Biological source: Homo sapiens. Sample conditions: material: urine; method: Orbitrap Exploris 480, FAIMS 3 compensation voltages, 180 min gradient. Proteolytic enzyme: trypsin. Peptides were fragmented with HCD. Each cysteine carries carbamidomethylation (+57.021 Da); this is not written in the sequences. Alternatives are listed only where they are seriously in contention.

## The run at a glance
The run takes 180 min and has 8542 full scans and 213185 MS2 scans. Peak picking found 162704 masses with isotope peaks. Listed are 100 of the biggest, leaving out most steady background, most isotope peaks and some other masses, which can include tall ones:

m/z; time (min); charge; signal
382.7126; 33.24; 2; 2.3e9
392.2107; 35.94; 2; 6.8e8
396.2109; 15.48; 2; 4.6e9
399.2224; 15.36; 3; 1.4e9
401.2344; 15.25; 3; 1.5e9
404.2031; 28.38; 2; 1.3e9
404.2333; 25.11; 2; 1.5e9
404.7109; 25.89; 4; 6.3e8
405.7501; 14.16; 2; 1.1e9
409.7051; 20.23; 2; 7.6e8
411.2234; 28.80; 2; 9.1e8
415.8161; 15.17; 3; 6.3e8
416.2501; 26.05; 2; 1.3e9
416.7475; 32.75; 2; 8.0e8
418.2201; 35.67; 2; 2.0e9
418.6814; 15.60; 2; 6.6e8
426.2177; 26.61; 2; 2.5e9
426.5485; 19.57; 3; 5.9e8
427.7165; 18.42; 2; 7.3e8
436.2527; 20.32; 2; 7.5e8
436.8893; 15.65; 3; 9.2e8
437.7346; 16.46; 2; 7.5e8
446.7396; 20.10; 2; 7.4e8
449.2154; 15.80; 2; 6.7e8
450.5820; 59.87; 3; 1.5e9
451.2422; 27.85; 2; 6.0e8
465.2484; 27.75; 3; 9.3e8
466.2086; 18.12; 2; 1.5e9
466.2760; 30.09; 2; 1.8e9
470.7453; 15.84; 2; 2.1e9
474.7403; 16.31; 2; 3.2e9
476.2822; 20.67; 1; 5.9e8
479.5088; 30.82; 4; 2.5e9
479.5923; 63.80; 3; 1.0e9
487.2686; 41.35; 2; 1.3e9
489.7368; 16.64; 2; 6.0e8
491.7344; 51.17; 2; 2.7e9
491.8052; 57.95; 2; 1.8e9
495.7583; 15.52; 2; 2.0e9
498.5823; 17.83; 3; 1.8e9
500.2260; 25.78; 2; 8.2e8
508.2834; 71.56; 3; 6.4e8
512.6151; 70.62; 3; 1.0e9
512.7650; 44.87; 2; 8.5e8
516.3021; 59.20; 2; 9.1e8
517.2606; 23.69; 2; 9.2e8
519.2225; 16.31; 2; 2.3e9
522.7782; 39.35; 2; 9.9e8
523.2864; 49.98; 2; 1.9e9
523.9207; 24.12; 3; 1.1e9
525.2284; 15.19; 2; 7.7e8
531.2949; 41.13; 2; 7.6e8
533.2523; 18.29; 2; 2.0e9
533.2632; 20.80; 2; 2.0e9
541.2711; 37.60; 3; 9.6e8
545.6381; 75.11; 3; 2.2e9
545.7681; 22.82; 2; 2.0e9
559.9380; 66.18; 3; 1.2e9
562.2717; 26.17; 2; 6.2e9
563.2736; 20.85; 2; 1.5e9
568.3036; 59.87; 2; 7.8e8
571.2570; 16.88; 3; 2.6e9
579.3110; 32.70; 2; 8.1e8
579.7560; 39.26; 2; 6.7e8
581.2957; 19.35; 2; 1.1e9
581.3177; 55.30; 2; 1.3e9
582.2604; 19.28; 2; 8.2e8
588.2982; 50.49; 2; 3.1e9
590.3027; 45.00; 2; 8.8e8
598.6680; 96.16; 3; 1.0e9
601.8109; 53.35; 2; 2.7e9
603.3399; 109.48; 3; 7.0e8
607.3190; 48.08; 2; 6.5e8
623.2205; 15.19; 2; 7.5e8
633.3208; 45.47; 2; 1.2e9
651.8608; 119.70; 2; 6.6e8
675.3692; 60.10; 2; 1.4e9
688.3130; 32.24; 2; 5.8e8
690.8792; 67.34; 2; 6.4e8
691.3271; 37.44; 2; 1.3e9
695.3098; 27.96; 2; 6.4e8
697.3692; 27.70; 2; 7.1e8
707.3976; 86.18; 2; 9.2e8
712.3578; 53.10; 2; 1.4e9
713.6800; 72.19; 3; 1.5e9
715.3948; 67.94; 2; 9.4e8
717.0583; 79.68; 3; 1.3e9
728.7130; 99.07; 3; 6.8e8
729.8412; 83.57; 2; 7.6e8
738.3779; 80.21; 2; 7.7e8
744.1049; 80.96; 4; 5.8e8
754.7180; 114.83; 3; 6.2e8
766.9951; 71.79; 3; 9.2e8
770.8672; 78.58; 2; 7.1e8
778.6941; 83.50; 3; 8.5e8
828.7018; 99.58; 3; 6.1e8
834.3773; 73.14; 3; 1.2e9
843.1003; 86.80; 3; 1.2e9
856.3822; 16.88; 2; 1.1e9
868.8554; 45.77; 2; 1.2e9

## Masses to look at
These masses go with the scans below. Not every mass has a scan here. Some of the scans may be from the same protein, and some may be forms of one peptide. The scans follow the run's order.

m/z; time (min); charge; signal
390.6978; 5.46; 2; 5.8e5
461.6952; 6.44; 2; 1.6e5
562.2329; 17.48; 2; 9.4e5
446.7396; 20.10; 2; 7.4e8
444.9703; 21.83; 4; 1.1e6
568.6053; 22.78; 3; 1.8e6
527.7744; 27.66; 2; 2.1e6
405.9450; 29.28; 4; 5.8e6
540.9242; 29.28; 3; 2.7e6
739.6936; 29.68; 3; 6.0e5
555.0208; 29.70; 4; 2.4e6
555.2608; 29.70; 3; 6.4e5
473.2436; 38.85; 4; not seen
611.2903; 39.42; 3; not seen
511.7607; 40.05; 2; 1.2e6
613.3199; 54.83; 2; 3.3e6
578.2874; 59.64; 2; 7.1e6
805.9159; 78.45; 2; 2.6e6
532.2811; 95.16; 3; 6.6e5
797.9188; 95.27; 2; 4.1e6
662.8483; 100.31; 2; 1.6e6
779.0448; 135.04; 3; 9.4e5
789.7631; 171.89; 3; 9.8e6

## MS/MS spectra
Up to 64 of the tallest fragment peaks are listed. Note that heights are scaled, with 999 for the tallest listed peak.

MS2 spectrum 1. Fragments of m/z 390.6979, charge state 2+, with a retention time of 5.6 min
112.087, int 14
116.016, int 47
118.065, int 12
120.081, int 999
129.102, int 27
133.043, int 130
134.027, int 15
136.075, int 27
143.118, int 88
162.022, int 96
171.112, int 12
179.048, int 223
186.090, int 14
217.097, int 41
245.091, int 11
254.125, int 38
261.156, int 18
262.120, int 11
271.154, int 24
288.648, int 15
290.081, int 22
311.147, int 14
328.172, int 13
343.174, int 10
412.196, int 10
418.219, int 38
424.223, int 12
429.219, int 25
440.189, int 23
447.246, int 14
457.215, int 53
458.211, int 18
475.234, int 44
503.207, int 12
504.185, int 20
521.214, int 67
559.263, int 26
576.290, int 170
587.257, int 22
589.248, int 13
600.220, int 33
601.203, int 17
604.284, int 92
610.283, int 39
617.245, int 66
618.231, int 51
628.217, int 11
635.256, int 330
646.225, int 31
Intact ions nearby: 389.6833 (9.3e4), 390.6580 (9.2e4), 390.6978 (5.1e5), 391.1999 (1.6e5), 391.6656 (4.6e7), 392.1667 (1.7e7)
Assigned peaks: no assignments
Assignment: none found

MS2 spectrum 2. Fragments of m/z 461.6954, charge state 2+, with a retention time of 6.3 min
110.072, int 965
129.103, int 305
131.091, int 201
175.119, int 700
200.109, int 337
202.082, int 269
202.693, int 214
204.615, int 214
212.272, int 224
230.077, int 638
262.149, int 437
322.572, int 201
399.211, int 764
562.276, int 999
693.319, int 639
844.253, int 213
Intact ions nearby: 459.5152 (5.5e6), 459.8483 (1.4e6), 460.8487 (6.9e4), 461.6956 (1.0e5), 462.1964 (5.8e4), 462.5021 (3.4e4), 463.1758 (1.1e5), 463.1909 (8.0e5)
Assigned peaks:
y1 +R 175.119
y2 +S 262.149
y3 +H 399.211
y4 +Y 562.276
y5 +M 693.319
b2 +ND 230.077
a2 202.082
imm H 110.072
Assignment: NDMYHSR
Confidence: 99%
From: Cystatin-C (CST3, P01034)

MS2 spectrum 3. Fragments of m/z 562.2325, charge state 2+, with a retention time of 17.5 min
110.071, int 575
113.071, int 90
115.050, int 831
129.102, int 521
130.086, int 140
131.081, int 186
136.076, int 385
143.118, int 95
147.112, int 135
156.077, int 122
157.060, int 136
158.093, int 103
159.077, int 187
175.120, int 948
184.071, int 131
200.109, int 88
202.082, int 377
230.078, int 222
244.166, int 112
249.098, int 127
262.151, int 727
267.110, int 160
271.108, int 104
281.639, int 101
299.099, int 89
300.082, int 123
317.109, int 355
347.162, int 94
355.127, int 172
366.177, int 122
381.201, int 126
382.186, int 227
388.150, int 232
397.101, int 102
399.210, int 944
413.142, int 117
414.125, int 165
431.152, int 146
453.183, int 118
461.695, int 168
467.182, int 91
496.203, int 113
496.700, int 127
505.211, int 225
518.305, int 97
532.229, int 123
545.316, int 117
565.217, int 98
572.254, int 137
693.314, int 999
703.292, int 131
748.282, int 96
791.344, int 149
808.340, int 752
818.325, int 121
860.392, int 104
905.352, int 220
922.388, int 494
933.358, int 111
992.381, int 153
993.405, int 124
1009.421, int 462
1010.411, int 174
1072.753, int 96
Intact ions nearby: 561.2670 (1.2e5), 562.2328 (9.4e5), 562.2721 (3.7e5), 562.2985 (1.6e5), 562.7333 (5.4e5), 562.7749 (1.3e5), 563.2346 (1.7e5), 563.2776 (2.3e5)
Relative to scan 2, this peptide measures about 201.07 Da heavier. Recurring here: that scan's y1, y2, y3 and y5. Shifted by that mass: scan 2's b2 to 431.152 (b4 here).
Assigned peaks:
y1 +R 175.120
y2 +S 262.151
y3 +H 399.210
y4++ +Y 281.639
y5 +M 693.314
y5++ 347.162
y6 +D 808.340
y7 +N 922.388
y7++ 461.695
y8 +S 1009.421
y8++ 505.211
b1 +(carb)-A 115.050
b2 +S 202.082
b4 +ND 431.152
y1-NH3 158.093
y3-H2O 381.201
y3-NH3 382.186
y7-NH3 905.352
y7-NH3++ 453.183
y8-NH3 992.381
y8-H2O++ 496.203
y8-NH3++ 496.700
b2-H2O 184.071
b3-NH3 299.099
b4-H2O 413.142
b4-NH3 414.125
internal ND 230.078
internal SND 317.109
imm H 110.071
imm Y 136.076
Assignment: (carb)-ASNDMYHSR
Confidence: 90%
From: Cystatin-C (CST3, P01034)

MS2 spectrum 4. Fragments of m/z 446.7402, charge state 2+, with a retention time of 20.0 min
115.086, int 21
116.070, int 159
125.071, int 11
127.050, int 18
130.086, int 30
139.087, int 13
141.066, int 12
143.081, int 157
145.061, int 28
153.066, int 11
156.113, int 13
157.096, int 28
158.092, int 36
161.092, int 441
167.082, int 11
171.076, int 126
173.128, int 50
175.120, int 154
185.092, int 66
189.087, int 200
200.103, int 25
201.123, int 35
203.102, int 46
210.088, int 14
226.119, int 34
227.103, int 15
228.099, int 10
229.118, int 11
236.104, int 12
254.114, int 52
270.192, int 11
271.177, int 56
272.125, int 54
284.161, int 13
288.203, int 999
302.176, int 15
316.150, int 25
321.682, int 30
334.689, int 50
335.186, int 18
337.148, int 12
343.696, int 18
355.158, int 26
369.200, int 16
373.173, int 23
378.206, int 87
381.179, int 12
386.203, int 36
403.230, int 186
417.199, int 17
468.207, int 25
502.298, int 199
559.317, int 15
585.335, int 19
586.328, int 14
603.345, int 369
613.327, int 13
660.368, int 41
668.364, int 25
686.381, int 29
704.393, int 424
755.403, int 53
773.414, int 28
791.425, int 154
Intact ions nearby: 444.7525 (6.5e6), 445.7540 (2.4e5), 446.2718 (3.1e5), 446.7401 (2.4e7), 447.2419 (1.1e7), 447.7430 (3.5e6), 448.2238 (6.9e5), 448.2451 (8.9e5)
Assigned peaks:
y1 +R 175.120
y3 +LD 403.230
y5++ +VT 302.176
y7 +TS 791.425
b2 +TT 203.102
y1-NH3 158.092
y3-NH3 386.203
y7-H2O 773.414
b2-H2O 185.092
b3-H2O 272.125
Assignment: TTSVTLDR
Confidence: 55%
Also possible: TTSVTDLR [30%]; TTSTVLDR [10%]
From: Desmoglein-2 (DSG2, Q14126), if the peptide is right

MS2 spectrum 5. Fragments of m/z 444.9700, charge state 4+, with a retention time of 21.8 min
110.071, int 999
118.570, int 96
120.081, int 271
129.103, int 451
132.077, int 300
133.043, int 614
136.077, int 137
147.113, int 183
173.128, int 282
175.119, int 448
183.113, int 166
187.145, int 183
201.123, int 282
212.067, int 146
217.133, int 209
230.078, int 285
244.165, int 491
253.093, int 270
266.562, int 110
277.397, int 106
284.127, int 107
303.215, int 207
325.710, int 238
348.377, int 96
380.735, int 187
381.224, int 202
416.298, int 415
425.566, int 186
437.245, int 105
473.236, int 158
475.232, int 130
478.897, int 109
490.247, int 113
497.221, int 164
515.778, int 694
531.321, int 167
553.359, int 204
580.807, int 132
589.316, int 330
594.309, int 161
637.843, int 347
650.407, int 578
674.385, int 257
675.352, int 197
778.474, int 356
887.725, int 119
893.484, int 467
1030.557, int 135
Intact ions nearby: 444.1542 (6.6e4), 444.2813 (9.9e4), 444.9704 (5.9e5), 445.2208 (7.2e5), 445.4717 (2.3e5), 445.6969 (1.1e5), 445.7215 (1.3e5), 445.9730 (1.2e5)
Assigned peaks:
y1 +R 175.119
y2 +K 303.215
y3 +L 416.298
y4 +H 553.359
y5 +P 650.407
y5++ 325.710
y6 +Q 778.474
y8 +HD 1030.557
y8++ 515.778
y9++ +F 589.316
y10++ +P 637.843
y10+++ 425.566
y6-NH3++ 381.224
y9-NH3++ 580.807
a2 201.123
internal DN 230.078
internal HD 253.093
imm H 110.071
imm F 120.081
imm C(cam) 133.043
Assignment: LDNCPFHDQPHLKR
Confidence: 99%
From: Cystatin-C (CST3, P01034)

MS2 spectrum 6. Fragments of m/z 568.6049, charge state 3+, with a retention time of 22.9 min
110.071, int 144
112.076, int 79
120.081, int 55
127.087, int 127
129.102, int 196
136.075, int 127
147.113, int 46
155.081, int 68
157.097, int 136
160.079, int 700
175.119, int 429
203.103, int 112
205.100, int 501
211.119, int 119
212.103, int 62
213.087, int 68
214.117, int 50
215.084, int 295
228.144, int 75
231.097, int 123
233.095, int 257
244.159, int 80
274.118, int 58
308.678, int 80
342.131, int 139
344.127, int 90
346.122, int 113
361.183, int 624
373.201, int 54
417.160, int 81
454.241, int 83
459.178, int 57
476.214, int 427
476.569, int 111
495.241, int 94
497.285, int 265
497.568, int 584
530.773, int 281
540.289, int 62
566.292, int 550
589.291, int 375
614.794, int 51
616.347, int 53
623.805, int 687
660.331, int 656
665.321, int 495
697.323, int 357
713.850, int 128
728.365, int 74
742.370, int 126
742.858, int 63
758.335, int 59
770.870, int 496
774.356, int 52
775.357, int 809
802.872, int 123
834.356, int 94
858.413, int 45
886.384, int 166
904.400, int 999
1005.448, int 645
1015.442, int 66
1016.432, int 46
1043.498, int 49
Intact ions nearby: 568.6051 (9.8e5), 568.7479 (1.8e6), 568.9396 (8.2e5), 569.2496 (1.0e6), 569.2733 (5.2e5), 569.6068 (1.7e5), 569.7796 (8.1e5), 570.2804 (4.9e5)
Assigned peaks:
y1 +R 175.119
y4++ +GVR 244.159
y5 +E 616.347
y5++ 308.678
y6++ +E 373.201
y9++ +SVE 530.773
y10++ +A 566.292
y11++ +D 623.805
y12++ +M(ox) 697.323
y13+++ +P 497.568
y14++ +G 774.356
y15++ +G 802.872
b2 +VG 157.097
b3 +G 214.117
y6-NH3 728.365
y11-H2O++ 614.794
y12-CH4SO++ 665.321
y15-CH4SO++ 770.870
a2 129.102
internal GGP 212.103
Assignment: VGGPM(ox)DASVEEEGVRR
Confidence: 99%
From: Cystatin-C (CST3, P01034)

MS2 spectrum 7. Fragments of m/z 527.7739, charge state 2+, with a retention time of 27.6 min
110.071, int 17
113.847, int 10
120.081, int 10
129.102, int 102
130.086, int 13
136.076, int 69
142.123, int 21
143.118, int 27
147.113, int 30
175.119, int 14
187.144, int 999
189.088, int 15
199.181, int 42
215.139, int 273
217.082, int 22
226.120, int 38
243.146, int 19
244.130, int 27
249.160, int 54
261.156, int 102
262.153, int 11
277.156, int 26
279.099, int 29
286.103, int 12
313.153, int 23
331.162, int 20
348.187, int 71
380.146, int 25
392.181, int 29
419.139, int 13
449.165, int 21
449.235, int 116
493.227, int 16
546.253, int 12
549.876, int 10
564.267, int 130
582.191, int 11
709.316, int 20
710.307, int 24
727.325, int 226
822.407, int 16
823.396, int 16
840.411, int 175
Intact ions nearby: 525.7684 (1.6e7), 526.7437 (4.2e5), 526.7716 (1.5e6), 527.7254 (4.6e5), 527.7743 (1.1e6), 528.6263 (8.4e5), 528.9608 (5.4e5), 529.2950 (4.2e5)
Assigned peaks:
y1 +K 147.113
y2 +N 261.156
y3 +S 348.187
y4 +T 449.235
y5 +D 564.267
y6 +Y 727.325
y7 +I 840.411
b2 +TL 215.139
y1-H2O 129.102
y1-NH3 130.086
y2-H2O 243.146
y2-NH3 244.130
y3-NH3 331.162
y5-H2O 546.253
y6-H2O 709.316
y6-NH3 710.307
y7-H2O 822.407
a2 187.144
internal TS 189.088
internal DT 217.082
internal IY-CO 249.160
internal IY 277.156
internal YD 279.099
internal YDT 380.146
internal IYD 392.181
internal IYDT 493.227
imm Y 136.076
Assignment: TLIYDTSNK
Confidence: 99%
From: Immunoglobulin lambda variable 7-46 (IGLV7-46, A0A075B6I9)

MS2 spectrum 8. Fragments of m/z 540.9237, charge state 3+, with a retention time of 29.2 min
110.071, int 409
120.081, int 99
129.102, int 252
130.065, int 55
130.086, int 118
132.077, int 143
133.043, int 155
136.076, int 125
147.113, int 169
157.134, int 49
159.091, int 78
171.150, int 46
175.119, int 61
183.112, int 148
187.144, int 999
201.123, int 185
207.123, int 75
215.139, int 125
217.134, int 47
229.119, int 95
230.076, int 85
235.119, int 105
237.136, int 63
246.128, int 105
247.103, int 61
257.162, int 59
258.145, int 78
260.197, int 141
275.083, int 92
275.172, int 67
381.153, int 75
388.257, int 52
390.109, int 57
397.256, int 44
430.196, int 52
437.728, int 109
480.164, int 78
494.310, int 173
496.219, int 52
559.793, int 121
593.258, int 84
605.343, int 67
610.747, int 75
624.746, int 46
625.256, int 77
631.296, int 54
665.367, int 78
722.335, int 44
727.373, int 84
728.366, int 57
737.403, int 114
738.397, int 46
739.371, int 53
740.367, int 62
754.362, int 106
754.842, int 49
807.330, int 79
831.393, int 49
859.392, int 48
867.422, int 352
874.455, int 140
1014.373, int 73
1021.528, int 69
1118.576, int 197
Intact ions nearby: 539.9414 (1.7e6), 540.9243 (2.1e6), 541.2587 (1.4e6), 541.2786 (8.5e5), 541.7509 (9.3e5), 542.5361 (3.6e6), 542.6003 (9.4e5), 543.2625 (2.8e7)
Against scan 5, this peptide measures about 156.10 Da lighter. Shifted by that mass: that scan's y2 to 147.113 (y1 here), y3 to 260.197 (y2 here), y4 to 397.256 (y3 here), y5 to 494.310 (y4 here), y8 to 874.455 (y7 here).
Assigned peaks:
y1 +K 147.113
y2 +L 260.197
y3 +H 397.256
y4 +P 494.310
y6 +DQ 737.403
y7 +H 874.455
y7++ 437.728
y8 +F 1021.528
y9 +P 1118.576
y9++ 559.793
b2 +LD 229.119
y1-H2O 129.102
y1-NH3 130.086
y5-NH3 605.343
y10-NH3++ 631.296
a2 201.123
internal HDQ 381.153
internal DNC 390.109
imm H 110.071
imm F 120.081
imm C(cam) 133.043
Assignment: LDNCPFHDQPHLK
Confidence: 99%
From: Cystatin-C (CST3, P01034)

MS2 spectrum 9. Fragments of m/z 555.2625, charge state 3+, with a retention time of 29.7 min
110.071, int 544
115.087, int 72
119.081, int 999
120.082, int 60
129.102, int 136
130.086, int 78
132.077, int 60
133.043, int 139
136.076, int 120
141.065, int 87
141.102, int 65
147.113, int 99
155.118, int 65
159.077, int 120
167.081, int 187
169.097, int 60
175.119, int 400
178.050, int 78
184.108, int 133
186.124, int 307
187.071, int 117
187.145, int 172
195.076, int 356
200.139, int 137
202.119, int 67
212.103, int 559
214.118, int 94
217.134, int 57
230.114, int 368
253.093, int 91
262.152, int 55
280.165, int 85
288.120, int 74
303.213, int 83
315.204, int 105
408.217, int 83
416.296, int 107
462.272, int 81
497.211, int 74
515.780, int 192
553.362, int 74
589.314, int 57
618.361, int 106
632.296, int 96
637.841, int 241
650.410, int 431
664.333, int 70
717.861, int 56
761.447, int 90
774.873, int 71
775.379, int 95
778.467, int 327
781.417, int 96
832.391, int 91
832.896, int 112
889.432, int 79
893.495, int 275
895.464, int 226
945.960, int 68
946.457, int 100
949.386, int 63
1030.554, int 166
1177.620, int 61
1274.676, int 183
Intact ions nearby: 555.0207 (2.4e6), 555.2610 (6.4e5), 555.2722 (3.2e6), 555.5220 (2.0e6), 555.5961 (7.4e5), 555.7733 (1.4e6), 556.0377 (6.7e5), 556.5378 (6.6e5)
Compared with scan 5, this peptide measures about 113.09 Da lighter. Recurring here: scan 5's y3, y4, y5, y6, y8, y8++, y9++ and y10++.
Assigned peaks:
y1 +R 175.119
y2 +K 303.213
y3 +L 416.296
y4 +H 553.362
y5 +P 650.410
y6 +Q 778.467
y7 +D 893.495
y8 +H 1030.554
y8++ 515.780
y9 +F 1177.620
y9++ 589.314
y10 +P 1274.676
y10++ 637.841
y11++ +C 717.861
y12++ +N 774.873
y3-NH3++ 200.139
y6-NH3 761.447
precursor++ 832.391
internal PFHD 497.211
imm H 110.071
imm F 120.082
imm C(cam) 133.043
y12++ isotope 775.379
precursor++ isotope 832.896
Assignment: DNCPFHDQPHLKR
Confidence: 99%
From: Cystatin-C (CST3, P01034)

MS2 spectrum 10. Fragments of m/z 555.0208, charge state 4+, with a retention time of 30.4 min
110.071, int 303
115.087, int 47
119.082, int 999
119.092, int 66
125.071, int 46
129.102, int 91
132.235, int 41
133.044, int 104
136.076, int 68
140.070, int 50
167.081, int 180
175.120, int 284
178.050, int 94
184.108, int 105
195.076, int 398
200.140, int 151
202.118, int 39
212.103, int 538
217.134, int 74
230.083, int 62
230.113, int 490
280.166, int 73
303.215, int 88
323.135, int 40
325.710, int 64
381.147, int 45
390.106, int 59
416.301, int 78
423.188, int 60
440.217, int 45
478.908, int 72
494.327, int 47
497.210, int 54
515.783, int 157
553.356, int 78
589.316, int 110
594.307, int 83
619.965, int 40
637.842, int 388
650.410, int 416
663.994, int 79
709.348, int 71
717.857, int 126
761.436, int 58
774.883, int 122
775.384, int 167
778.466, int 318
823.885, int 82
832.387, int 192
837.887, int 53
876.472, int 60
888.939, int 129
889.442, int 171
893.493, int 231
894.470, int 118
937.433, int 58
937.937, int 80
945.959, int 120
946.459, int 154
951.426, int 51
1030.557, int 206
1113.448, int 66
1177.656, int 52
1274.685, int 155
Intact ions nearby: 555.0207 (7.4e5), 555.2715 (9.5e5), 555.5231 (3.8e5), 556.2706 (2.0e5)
Against scan 5, this peptide measures about 440.20 Da heavier. The peaks in common include that scan's y4, y5, y5++, y6, y8, y8++, y9++ and y10++.
Assigned peaks:
y1 +R 175.120
y2 +K 303.215
y3 +L 416.301
y4 +H 553.356
y5 +P 650.410
y5++ 325.710
y6 +Q 778.466
y7 +D 893.493
y8 +H 1030.557
y8++ 515.783
y9++ +F 589.316
y10 +P 1274.685
y10++ 637.842
y11++ +C 717.857
y11+++ 478.908
y12++ +N 774.883
y13++ +D 832.387
y14++ +L 888.939
y15++ +N 945.959
b2 +TQ 230.113
y3-NH3++ 200.140
y6-NH3 761.436
y7-NH3 876.472
y11-NH3++ 709.348
y13-NH3++ 823.885
y15-NH3++ 937.433
b2-H2O 212.103
a2 202.118
internal DNC 390.106
internal PNLD 440.217
imm H 110.071
imm C(cam) 133.044
y12++ isotope 775.384
y14++ isotope 889.442
y15-NH3++ isotope 937.937
y15++ isotope 946.459
Assignment: TQPNLDNCPFHDQPHLKR
Confidence: 99%
From: Cystatin-C (CST3, P01034)

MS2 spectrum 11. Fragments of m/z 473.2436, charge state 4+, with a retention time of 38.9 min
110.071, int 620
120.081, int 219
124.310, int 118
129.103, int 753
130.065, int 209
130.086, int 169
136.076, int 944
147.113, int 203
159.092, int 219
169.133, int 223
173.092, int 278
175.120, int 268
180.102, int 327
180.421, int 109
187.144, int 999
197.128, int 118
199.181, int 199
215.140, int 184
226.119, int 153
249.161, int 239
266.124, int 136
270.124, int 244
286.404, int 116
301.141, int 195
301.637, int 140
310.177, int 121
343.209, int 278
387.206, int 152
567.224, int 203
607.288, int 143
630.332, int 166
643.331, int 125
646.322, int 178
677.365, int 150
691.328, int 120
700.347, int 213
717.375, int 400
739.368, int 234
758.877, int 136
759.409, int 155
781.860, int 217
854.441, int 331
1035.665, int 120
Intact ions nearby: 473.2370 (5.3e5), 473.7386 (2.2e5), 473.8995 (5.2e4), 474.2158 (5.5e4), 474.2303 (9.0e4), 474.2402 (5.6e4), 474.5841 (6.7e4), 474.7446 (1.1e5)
Assigned peaks:
y1 +R 175.120
y3 +PA 343.209
y5 +WT 630.332
y6 +S 717.375
y7 +H 854.441
y12++ 700.347
y13++ +Y 781.860
b2 +TL 215.140
y12-H2O++ 691.328
b2-H2O 197.128
a2 187.144
imm H 110.071
imm Y 136.076
imm W 159.092
Assignment: TLIYDTSNKHSWTPAR
Confidence: 99%
From: Immunoglobulin lambda variable 7-46 (IGLV7-46, A0A075B6I9)

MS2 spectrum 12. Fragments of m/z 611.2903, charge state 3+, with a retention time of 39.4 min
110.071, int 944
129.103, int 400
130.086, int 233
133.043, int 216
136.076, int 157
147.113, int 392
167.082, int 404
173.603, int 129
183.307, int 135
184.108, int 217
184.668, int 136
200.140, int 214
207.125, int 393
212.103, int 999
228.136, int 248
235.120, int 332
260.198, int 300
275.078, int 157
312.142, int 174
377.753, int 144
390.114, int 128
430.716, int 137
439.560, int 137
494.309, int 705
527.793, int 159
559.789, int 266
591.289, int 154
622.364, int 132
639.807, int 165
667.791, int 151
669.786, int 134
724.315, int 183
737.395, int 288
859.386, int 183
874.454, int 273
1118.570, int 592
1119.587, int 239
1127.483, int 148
Compared with scan 8, the neutral mass is about 211.10 Da heavier. Shared peaks include that scan's y1, y2, y4, y6, y7, y9 and y9++.
Assigned peaks:
y1 +K 147.113
y2 +L 260.198
y4 +PH 494.309
y5 +Q 622.364
y6 +D 737.395
y7 +H 874.454
y9 +PF 1118.570
y9++ 559.789
y10++ +C 639.807
b2 +PN 212.103
b11++ 669.786
y1-H2O 129.103
y1-NH3 130.086
y14-NH3++ 859.386
a2 184.108
internal NL-CO 200.140
internal PH-CO 207.125
internal NL 228.136
internal PH 235.120
imm H 110.071
imm C(cam) 133.043
Assignment: PNLDNCPFHDQPHLK
Confidence: 99%
From: Cystatin-C (CST3, P01034)

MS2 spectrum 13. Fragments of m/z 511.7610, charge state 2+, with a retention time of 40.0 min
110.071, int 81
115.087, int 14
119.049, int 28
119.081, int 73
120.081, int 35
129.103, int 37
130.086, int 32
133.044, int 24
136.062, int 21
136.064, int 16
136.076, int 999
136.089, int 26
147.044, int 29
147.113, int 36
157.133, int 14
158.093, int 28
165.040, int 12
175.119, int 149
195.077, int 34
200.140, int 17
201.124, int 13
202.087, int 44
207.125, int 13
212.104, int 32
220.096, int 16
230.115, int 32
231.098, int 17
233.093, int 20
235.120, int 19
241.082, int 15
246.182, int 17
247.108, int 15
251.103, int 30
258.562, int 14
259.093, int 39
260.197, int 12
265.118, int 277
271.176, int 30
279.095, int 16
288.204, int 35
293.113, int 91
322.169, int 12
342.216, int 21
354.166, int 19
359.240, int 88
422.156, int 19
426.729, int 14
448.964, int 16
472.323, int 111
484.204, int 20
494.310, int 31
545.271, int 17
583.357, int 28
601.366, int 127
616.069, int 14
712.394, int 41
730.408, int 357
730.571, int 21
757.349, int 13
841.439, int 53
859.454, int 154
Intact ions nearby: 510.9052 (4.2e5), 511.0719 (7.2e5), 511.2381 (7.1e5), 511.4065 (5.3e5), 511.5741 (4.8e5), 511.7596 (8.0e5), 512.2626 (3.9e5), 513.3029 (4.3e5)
Assigned peaks: no assignments
Assignment: not identified

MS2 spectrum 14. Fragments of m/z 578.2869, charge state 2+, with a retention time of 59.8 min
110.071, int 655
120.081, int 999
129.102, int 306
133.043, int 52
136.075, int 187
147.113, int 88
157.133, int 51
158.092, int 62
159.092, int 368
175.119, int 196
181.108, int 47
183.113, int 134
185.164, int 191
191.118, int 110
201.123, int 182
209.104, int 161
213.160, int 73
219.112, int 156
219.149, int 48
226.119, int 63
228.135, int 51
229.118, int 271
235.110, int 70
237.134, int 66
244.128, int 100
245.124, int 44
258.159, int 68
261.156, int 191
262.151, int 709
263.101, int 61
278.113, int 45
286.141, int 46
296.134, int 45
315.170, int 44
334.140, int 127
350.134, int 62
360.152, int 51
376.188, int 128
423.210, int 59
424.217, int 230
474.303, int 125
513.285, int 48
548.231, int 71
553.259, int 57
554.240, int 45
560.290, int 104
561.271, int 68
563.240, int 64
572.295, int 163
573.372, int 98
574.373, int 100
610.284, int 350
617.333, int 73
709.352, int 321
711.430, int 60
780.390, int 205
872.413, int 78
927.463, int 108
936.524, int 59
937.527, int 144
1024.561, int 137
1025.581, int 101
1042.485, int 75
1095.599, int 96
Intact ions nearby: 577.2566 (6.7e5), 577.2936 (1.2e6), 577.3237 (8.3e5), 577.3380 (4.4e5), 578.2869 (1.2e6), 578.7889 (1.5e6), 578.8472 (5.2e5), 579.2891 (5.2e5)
Assigned peaks:
y1 +K 147.113
y2 +N 261.156
y3 +Y 424.217
y4 +E 553.259
y5 +G 610.284
y6 +V 709.352
y7 +A 780.390
y8 +F 927.463
y9 +D 1042.485
b2 +LD 229.118
b3 +F 376.188
y1-H2O 129.102
y2-NH3 244.128
a2 201.123
internal AVG 228.135
internal VGE 286.141
internal DFA 334.140
internal GEY 350.134
imm F 120.081
imm Y 136.075
Assignment: LDFAVGEYNK
Confidence: 99%
From: Cystatin-C (CST3, P01034)

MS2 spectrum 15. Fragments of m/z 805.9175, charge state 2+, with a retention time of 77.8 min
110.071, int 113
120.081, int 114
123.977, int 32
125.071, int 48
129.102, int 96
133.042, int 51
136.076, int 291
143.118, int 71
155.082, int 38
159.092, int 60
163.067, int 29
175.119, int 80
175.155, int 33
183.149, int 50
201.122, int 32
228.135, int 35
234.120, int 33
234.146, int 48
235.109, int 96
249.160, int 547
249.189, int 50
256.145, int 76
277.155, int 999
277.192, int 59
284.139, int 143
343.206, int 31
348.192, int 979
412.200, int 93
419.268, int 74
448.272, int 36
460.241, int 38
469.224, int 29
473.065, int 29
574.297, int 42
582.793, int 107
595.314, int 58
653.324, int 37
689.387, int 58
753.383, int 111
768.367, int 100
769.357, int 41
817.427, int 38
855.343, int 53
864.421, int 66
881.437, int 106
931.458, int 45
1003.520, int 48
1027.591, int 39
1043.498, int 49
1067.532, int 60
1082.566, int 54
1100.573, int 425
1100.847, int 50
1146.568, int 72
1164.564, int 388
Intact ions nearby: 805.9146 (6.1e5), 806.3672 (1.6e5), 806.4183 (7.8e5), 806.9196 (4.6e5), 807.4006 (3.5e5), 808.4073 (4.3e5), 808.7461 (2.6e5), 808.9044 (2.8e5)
Assigned peaks:
y2 +SK 234.146
y4 +TL 448.272
y5 +M(ox) 595.314
y7 +GT 753.383
y8 +Q 881.437
y9 +W 1067.532
y10 +P 1164.564
y10++ 582.793
b2 +IY 277.155
b3 +A 348.192
y1-H2O 129.102
y7-CH4SO 689.387
y8-NH3 864.421
y9-CH4SO 1003.520
y10-CH4SO 1100.573
y10-H2O 1146.568
a2 249.160
internal YA 235.109
internal PW-CO 256.145
internal PW 284.139
internal PWQ 412.200
internal PWQG 469.224
imm Y 136.076
imm W 159.092
Assignment: IYAVPWQGTM(ox)TLSK
Confidence: 99%
From: Cystatin-C (CST3, P01034)

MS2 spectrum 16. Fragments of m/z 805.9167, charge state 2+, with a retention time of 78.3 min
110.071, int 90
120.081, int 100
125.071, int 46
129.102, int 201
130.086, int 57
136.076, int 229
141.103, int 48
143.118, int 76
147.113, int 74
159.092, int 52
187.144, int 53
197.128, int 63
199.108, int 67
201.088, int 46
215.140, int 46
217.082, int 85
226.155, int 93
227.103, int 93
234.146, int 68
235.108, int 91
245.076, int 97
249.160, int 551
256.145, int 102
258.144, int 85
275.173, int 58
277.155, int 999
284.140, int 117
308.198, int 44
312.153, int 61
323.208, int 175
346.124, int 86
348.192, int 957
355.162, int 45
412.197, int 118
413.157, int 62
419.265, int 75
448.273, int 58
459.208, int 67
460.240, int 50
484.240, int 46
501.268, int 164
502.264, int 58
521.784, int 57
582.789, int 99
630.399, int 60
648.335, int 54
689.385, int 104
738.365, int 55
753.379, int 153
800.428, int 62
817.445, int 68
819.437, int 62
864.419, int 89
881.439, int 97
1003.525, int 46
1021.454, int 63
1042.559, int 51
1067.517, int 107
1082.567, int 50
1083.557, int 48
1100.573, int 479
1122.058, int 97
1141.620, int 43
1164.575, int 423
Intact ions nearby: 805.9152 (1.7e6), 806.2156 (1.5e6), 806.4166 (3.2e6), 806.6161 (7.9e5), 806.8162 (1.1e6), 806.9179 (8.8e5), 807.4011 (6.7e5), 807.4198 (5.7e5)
Same precursor as scan 15. Recurring here: scan 15's b3, y2, y4, y7, y8, y9, y10 and y10++.
Assigned peaks:
y1 +K 147.113
y2 +S 234.146
y4 +TL 448.273
y7 +GTM(ox) 753.379
y8 +Q 881.439
y9 +W 1067.517
y10 +P 1164.575
y10++ 582.789
b2 +IY 277.155
b3 +A 348.192
y1-H2O 129.102
y1-NH3 130.086
y7-CH4SO 689.385
y8-CH4SO 817.445
y8-NH3 864.419
y9-CH4SO 1003.525
y10-CH4SO 1100.573
a2 249.160
internal TL-CO 187.144
internal VP 197.128
internal TL 215.140
internal YA 235.108
internal PW-CO 256.145
internal PW 284.140
internal PWQ 412.197
imm Y 136.076
imm W 159.092
Assignment: IYAVPWQGTM(ox)TLSK
Confidence: 99%
From: Cystatin-C (CST3, P01034)

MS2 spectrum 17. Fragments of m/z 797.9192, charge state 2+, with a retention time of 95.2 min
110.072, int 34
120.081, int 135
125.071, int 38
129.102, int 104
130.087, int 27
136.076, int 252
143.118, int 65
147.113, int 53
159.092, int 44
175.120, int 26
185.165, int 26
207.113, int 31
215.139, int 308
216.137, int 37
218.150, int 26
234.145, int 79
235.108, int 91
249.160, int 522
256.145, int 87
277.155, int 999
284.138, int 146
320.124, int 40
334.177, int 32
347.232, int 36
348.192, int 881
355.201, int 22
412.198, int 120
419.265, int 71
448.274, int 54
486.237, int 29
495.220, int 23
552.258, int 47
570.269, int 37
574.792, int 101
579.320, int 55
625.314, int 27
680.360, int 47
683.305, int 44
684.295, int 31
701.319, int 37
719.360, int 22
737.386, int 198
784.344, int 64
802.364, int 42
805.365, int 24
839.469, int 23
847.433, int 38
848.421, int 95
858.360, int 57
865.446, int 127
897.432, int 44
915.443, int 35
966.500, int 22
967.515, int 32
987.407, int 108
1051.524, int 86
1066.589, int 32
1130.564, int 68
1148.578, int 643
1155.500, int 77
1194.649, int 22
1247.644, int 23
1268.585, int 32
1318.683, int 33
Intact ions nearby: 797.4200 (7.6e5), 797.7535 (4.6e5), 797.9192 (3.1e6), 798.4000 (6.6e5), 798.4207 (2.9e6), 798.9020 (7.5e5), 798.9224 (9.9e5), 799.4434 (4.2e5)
Against scan 16, the neutral mass is about 15.99 Da lighter. Recurring here: that scan's b2, b3, y1, y2 and y4. Shifted by that mass, divided by the ion's charge: that scan's y7 to 737.386, y8 to 865.446, y9 to 1051.524, y10 to 1148.578, y10++ to 574.792.
Assigned peaks:
y1 +K 147.113
y2 +S 234.145
y3 +L 347.232
y4 +T 448.274
y5 +M 579.320
y6 +T 680.360
y7 +G 737.386
y8 +Q 865.446
y9 +W 1051.524
y10 +P 1148.578
y10++ 574.792
y11 +V 1247.644
y12 +A 1318.683
b2 +IY 277.155
b3 +A 348.192
y1-H2O 129.102
y1-NH3 130.087
y2-H2O 216.137
y8-H2O 847.433
y8-NH3 848.421
y10-H2O 1130.564
a2 249.160
internal YA-CO 207.113
internal TL 215.139
internal YA 235.108
internal PW-CO 256.145
internal PW 284.138
internal YAV 334.177
internal PWQ 412.198
internal PWQGT 570.269
imm Y 136.076
imm W 159.092
Assignment: IYAVPWQGTMTLSK
Confidence: 99%
From: Cystatin-C (CST3, P01034)

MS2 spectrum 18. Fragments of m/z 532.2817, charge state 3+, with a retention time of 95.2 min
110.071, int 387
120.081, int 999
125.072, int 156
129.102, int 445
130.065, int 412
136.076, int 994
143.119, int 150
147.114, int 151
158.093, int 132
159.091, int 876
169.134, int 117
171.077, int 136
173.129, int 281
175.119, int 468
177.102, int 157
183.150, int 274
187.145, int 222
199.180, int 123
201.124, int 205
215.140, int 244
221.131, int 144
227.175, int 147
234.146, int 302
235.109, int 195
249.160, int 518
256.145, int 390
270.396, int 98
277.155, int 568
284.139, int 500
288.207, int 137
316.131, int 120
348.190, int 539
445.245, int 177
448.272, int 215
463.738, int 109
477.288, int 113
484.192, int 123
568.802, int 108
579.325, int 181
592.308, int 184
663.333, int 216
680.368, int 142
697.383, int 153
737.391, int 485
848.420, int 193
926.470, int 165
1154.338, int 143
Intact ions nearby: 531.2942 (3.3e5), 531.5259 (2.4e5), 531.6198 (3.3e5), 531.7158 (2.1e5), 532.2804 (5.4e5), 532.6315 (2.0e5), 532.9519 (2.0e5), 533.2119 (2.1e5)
The same neutral mass as scan 17, at another charge and at about the same time. The peaks in common include that scan's b2, b3, y1, y2, y4, y5, y6 and y7.
Assigned peaks:
y1 +K 147.114
y2 +S 234.146
y4 +TL 448.272
y5 +M 579.325
y6 +T 680.368
y7 +G 737.391
b2 +IY 277.155
b3 +A 348.190
y1-H2O 129.102
y6-NH3 663.333
y8-NH3 848.420
a2 249.160
internal LS-CO 173.129
internal TL-CO 187.145
internal LS 201.124
internal TL 215.140
internal YA 235.109
internal PW-CO 256.145
internal PW 284.139
imm Y 136.076
imm W 159.091
Assignment: IYAVPWQGTMTLSK
Confidence: 99%
From: Cystatin-C (CST3, P01034)

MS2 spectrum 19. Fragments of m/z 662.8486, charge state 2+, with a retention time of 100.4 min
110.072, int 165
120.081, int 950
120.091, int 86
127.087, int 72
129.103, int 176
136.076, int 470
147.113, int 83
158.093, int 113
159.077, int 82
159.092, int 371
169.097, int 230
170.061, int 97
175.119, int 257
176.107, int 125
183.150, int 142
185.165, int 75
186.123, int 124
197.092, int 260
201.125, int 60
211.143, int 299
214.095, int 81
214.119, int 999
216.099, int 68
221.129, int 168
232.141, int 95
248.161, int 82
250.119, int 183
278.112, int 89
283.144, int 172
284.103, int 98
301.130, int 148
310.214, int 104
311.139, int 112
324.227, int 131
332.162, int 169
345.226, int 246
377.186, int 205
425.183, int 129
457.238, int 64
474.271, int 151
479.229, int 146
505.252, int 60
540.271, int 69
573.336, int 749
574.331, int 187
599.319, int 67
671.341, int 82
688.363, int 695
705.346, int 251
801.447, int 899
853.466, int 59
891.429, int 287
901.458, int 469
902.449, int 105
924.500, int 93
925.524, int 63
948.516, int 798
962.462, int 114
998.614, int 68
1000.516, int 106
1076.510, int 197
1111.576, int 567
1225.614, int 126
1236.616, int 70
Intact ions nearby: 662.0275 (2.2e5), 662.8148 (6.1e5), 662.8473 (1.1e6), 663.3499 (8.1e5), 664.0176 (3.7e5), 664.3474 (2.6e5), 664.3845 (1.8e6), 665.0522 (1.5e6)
Assigned peaks:
y1 +R 175.119
y2 +G 232.141
y3 +L 345.226
y4 +E 474.271
y5 +V 573.336
y6 +D 688.363
y7 +L 801.447
y8 +F 948.516
y9 +Y 1111.576
y10 +N 1225.614
b2 +VN 214.119
b3 +Y 377.186
y1-NH3 158.093
y4-NH3 457.238
y6-NH3 671.341
b2-NH3 197.092
b8-H2O 962.462
a2 186.123
internal NY-CO 250.119
internal NY 278.112
internal YF-CO 283.144
internal YF 311.139
internal NYF 425.183
imm F 120.081
imm Y 136.076
Assignment: VNYFLDVELGR
Confidence: 99%
From: Cystatin-C (CST3, P01034)

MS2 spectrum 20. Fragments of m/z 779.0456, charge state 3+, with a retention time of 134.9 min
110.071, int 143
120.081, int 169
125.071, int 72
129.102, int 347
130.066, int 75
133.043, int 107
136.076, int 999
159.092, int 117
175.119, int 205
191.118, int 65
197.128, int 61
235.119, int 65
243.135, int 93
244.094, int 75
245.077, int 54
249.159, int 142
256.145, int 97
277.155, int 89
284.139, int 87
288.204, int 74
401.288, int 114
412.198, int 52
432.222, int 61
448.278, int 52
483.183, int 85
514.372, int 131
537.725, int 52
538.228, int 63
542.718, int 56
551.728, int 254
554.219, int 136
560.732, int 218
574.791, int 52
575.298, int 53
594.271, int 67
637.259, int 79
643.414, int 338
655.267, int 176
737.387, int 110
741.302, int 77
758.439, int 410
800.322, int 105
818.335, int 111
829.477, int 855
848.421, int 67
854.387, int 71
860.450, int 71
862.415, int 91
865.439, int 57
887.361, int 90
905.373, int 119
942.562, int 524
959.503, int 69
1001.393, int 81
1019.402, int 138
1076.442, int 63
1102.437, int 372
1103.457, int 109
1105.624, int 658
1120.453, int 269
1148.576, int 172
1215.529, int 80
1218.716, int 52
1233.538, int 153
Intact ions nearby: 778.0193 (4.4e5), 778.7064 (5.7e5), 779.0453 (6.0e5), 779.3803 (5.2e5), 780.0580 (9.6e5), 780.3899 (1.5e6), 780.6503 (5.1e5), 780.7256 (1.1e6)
Against scan 17, the neutral mass is about 740.29 Da heavier. The peaks in common include that scan's y4, y7, y8, y10 and y10++.
Assigned peaks:
y4 448.278
y7 +GTM 737.387
y8 +Q 865.439
y10 +PW 1148.576
y10++ 574.791
b6 741.302
b7 +I 854.387
y1-H2O 129.102
y8-NH3 848.421
a2 191.118
imm F 120.081
imm C(cam) 133.043
imm Y 136.076
imm W 159.092
y10++ isotope 575.298
Assignment: AFCSFQIYAVPWQGTMTLSK
Confidence: 90%
From: Cystatin-C (CST3, P01034)

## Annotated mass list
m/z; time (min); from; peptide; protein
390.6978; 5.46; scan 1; unlabelled; -
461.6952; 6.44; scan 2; NDMYHSR; CST3
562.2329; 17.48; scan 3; (carb)-ASNDMYHSR; CST3
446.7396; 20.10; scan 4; TTSVTLDR (uncertain); DSG2, if the peptide is right
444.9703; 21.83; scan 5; LDNCPFHDQPHLKR; CST3
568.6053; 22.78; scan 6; VGGPM(ox)DASVEEEGVRR; CST3
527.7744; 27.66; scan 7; TLIYDTSNK; IGLV7-46
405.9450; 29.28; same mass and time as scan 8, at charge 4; LDNCPFHDQPHLK; CST3
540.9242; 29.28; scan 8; LDNCPFHDQPHLK; CST3
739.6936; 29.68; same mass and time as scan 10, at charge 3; TQPNLDNCPFHDQPHLKR; CST3
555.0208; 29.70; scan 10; TQPNLDNCPFHDQPHLKR; CST3
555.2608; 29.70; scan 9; DNCPFHDQPHLKR; CST3
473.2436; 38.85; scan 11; TLIYDTSNKHSWTPAR; IGLV7-46
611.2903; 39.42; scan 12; PNLDNCPFHDQPHLK; CST3
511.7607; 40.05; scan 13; unlabelled; -
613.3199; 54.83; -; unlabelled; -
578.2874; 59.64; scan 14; LDFAVGEYNK; CST3
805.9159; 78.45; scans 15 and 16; IYAVPWQGTM(ox)TLSK; CST3
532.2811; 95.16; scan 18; IYAVPWQGTMTLSK; CST3
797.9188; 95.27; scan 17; IYAVPWQGTMTLSK; CST3
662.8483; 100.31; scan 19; VNYFLDVELGR; CST3
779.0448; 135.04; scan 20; AFCSFQIYAVPWQGTMTLSK; CST3
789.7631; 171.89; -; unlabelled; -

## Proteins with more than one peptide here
- Scans 2, 3, 5, 6, 8, 9, 10, 12, 14, 15, 16, 17, 18, 19 and 20: 12 peptides of Cystatin-C (CST3, P01034). These scans cover residues 36-51, 53-71, 86-96, 102-119 and 121-140 of its 146 residues.
- Scans 7 and 11: 2 peptides of Immunoglobulin lambda variable 7-46 (IGLV7-46, A0A075B6I9). These scans cover residues 67-82 of its 117 residues.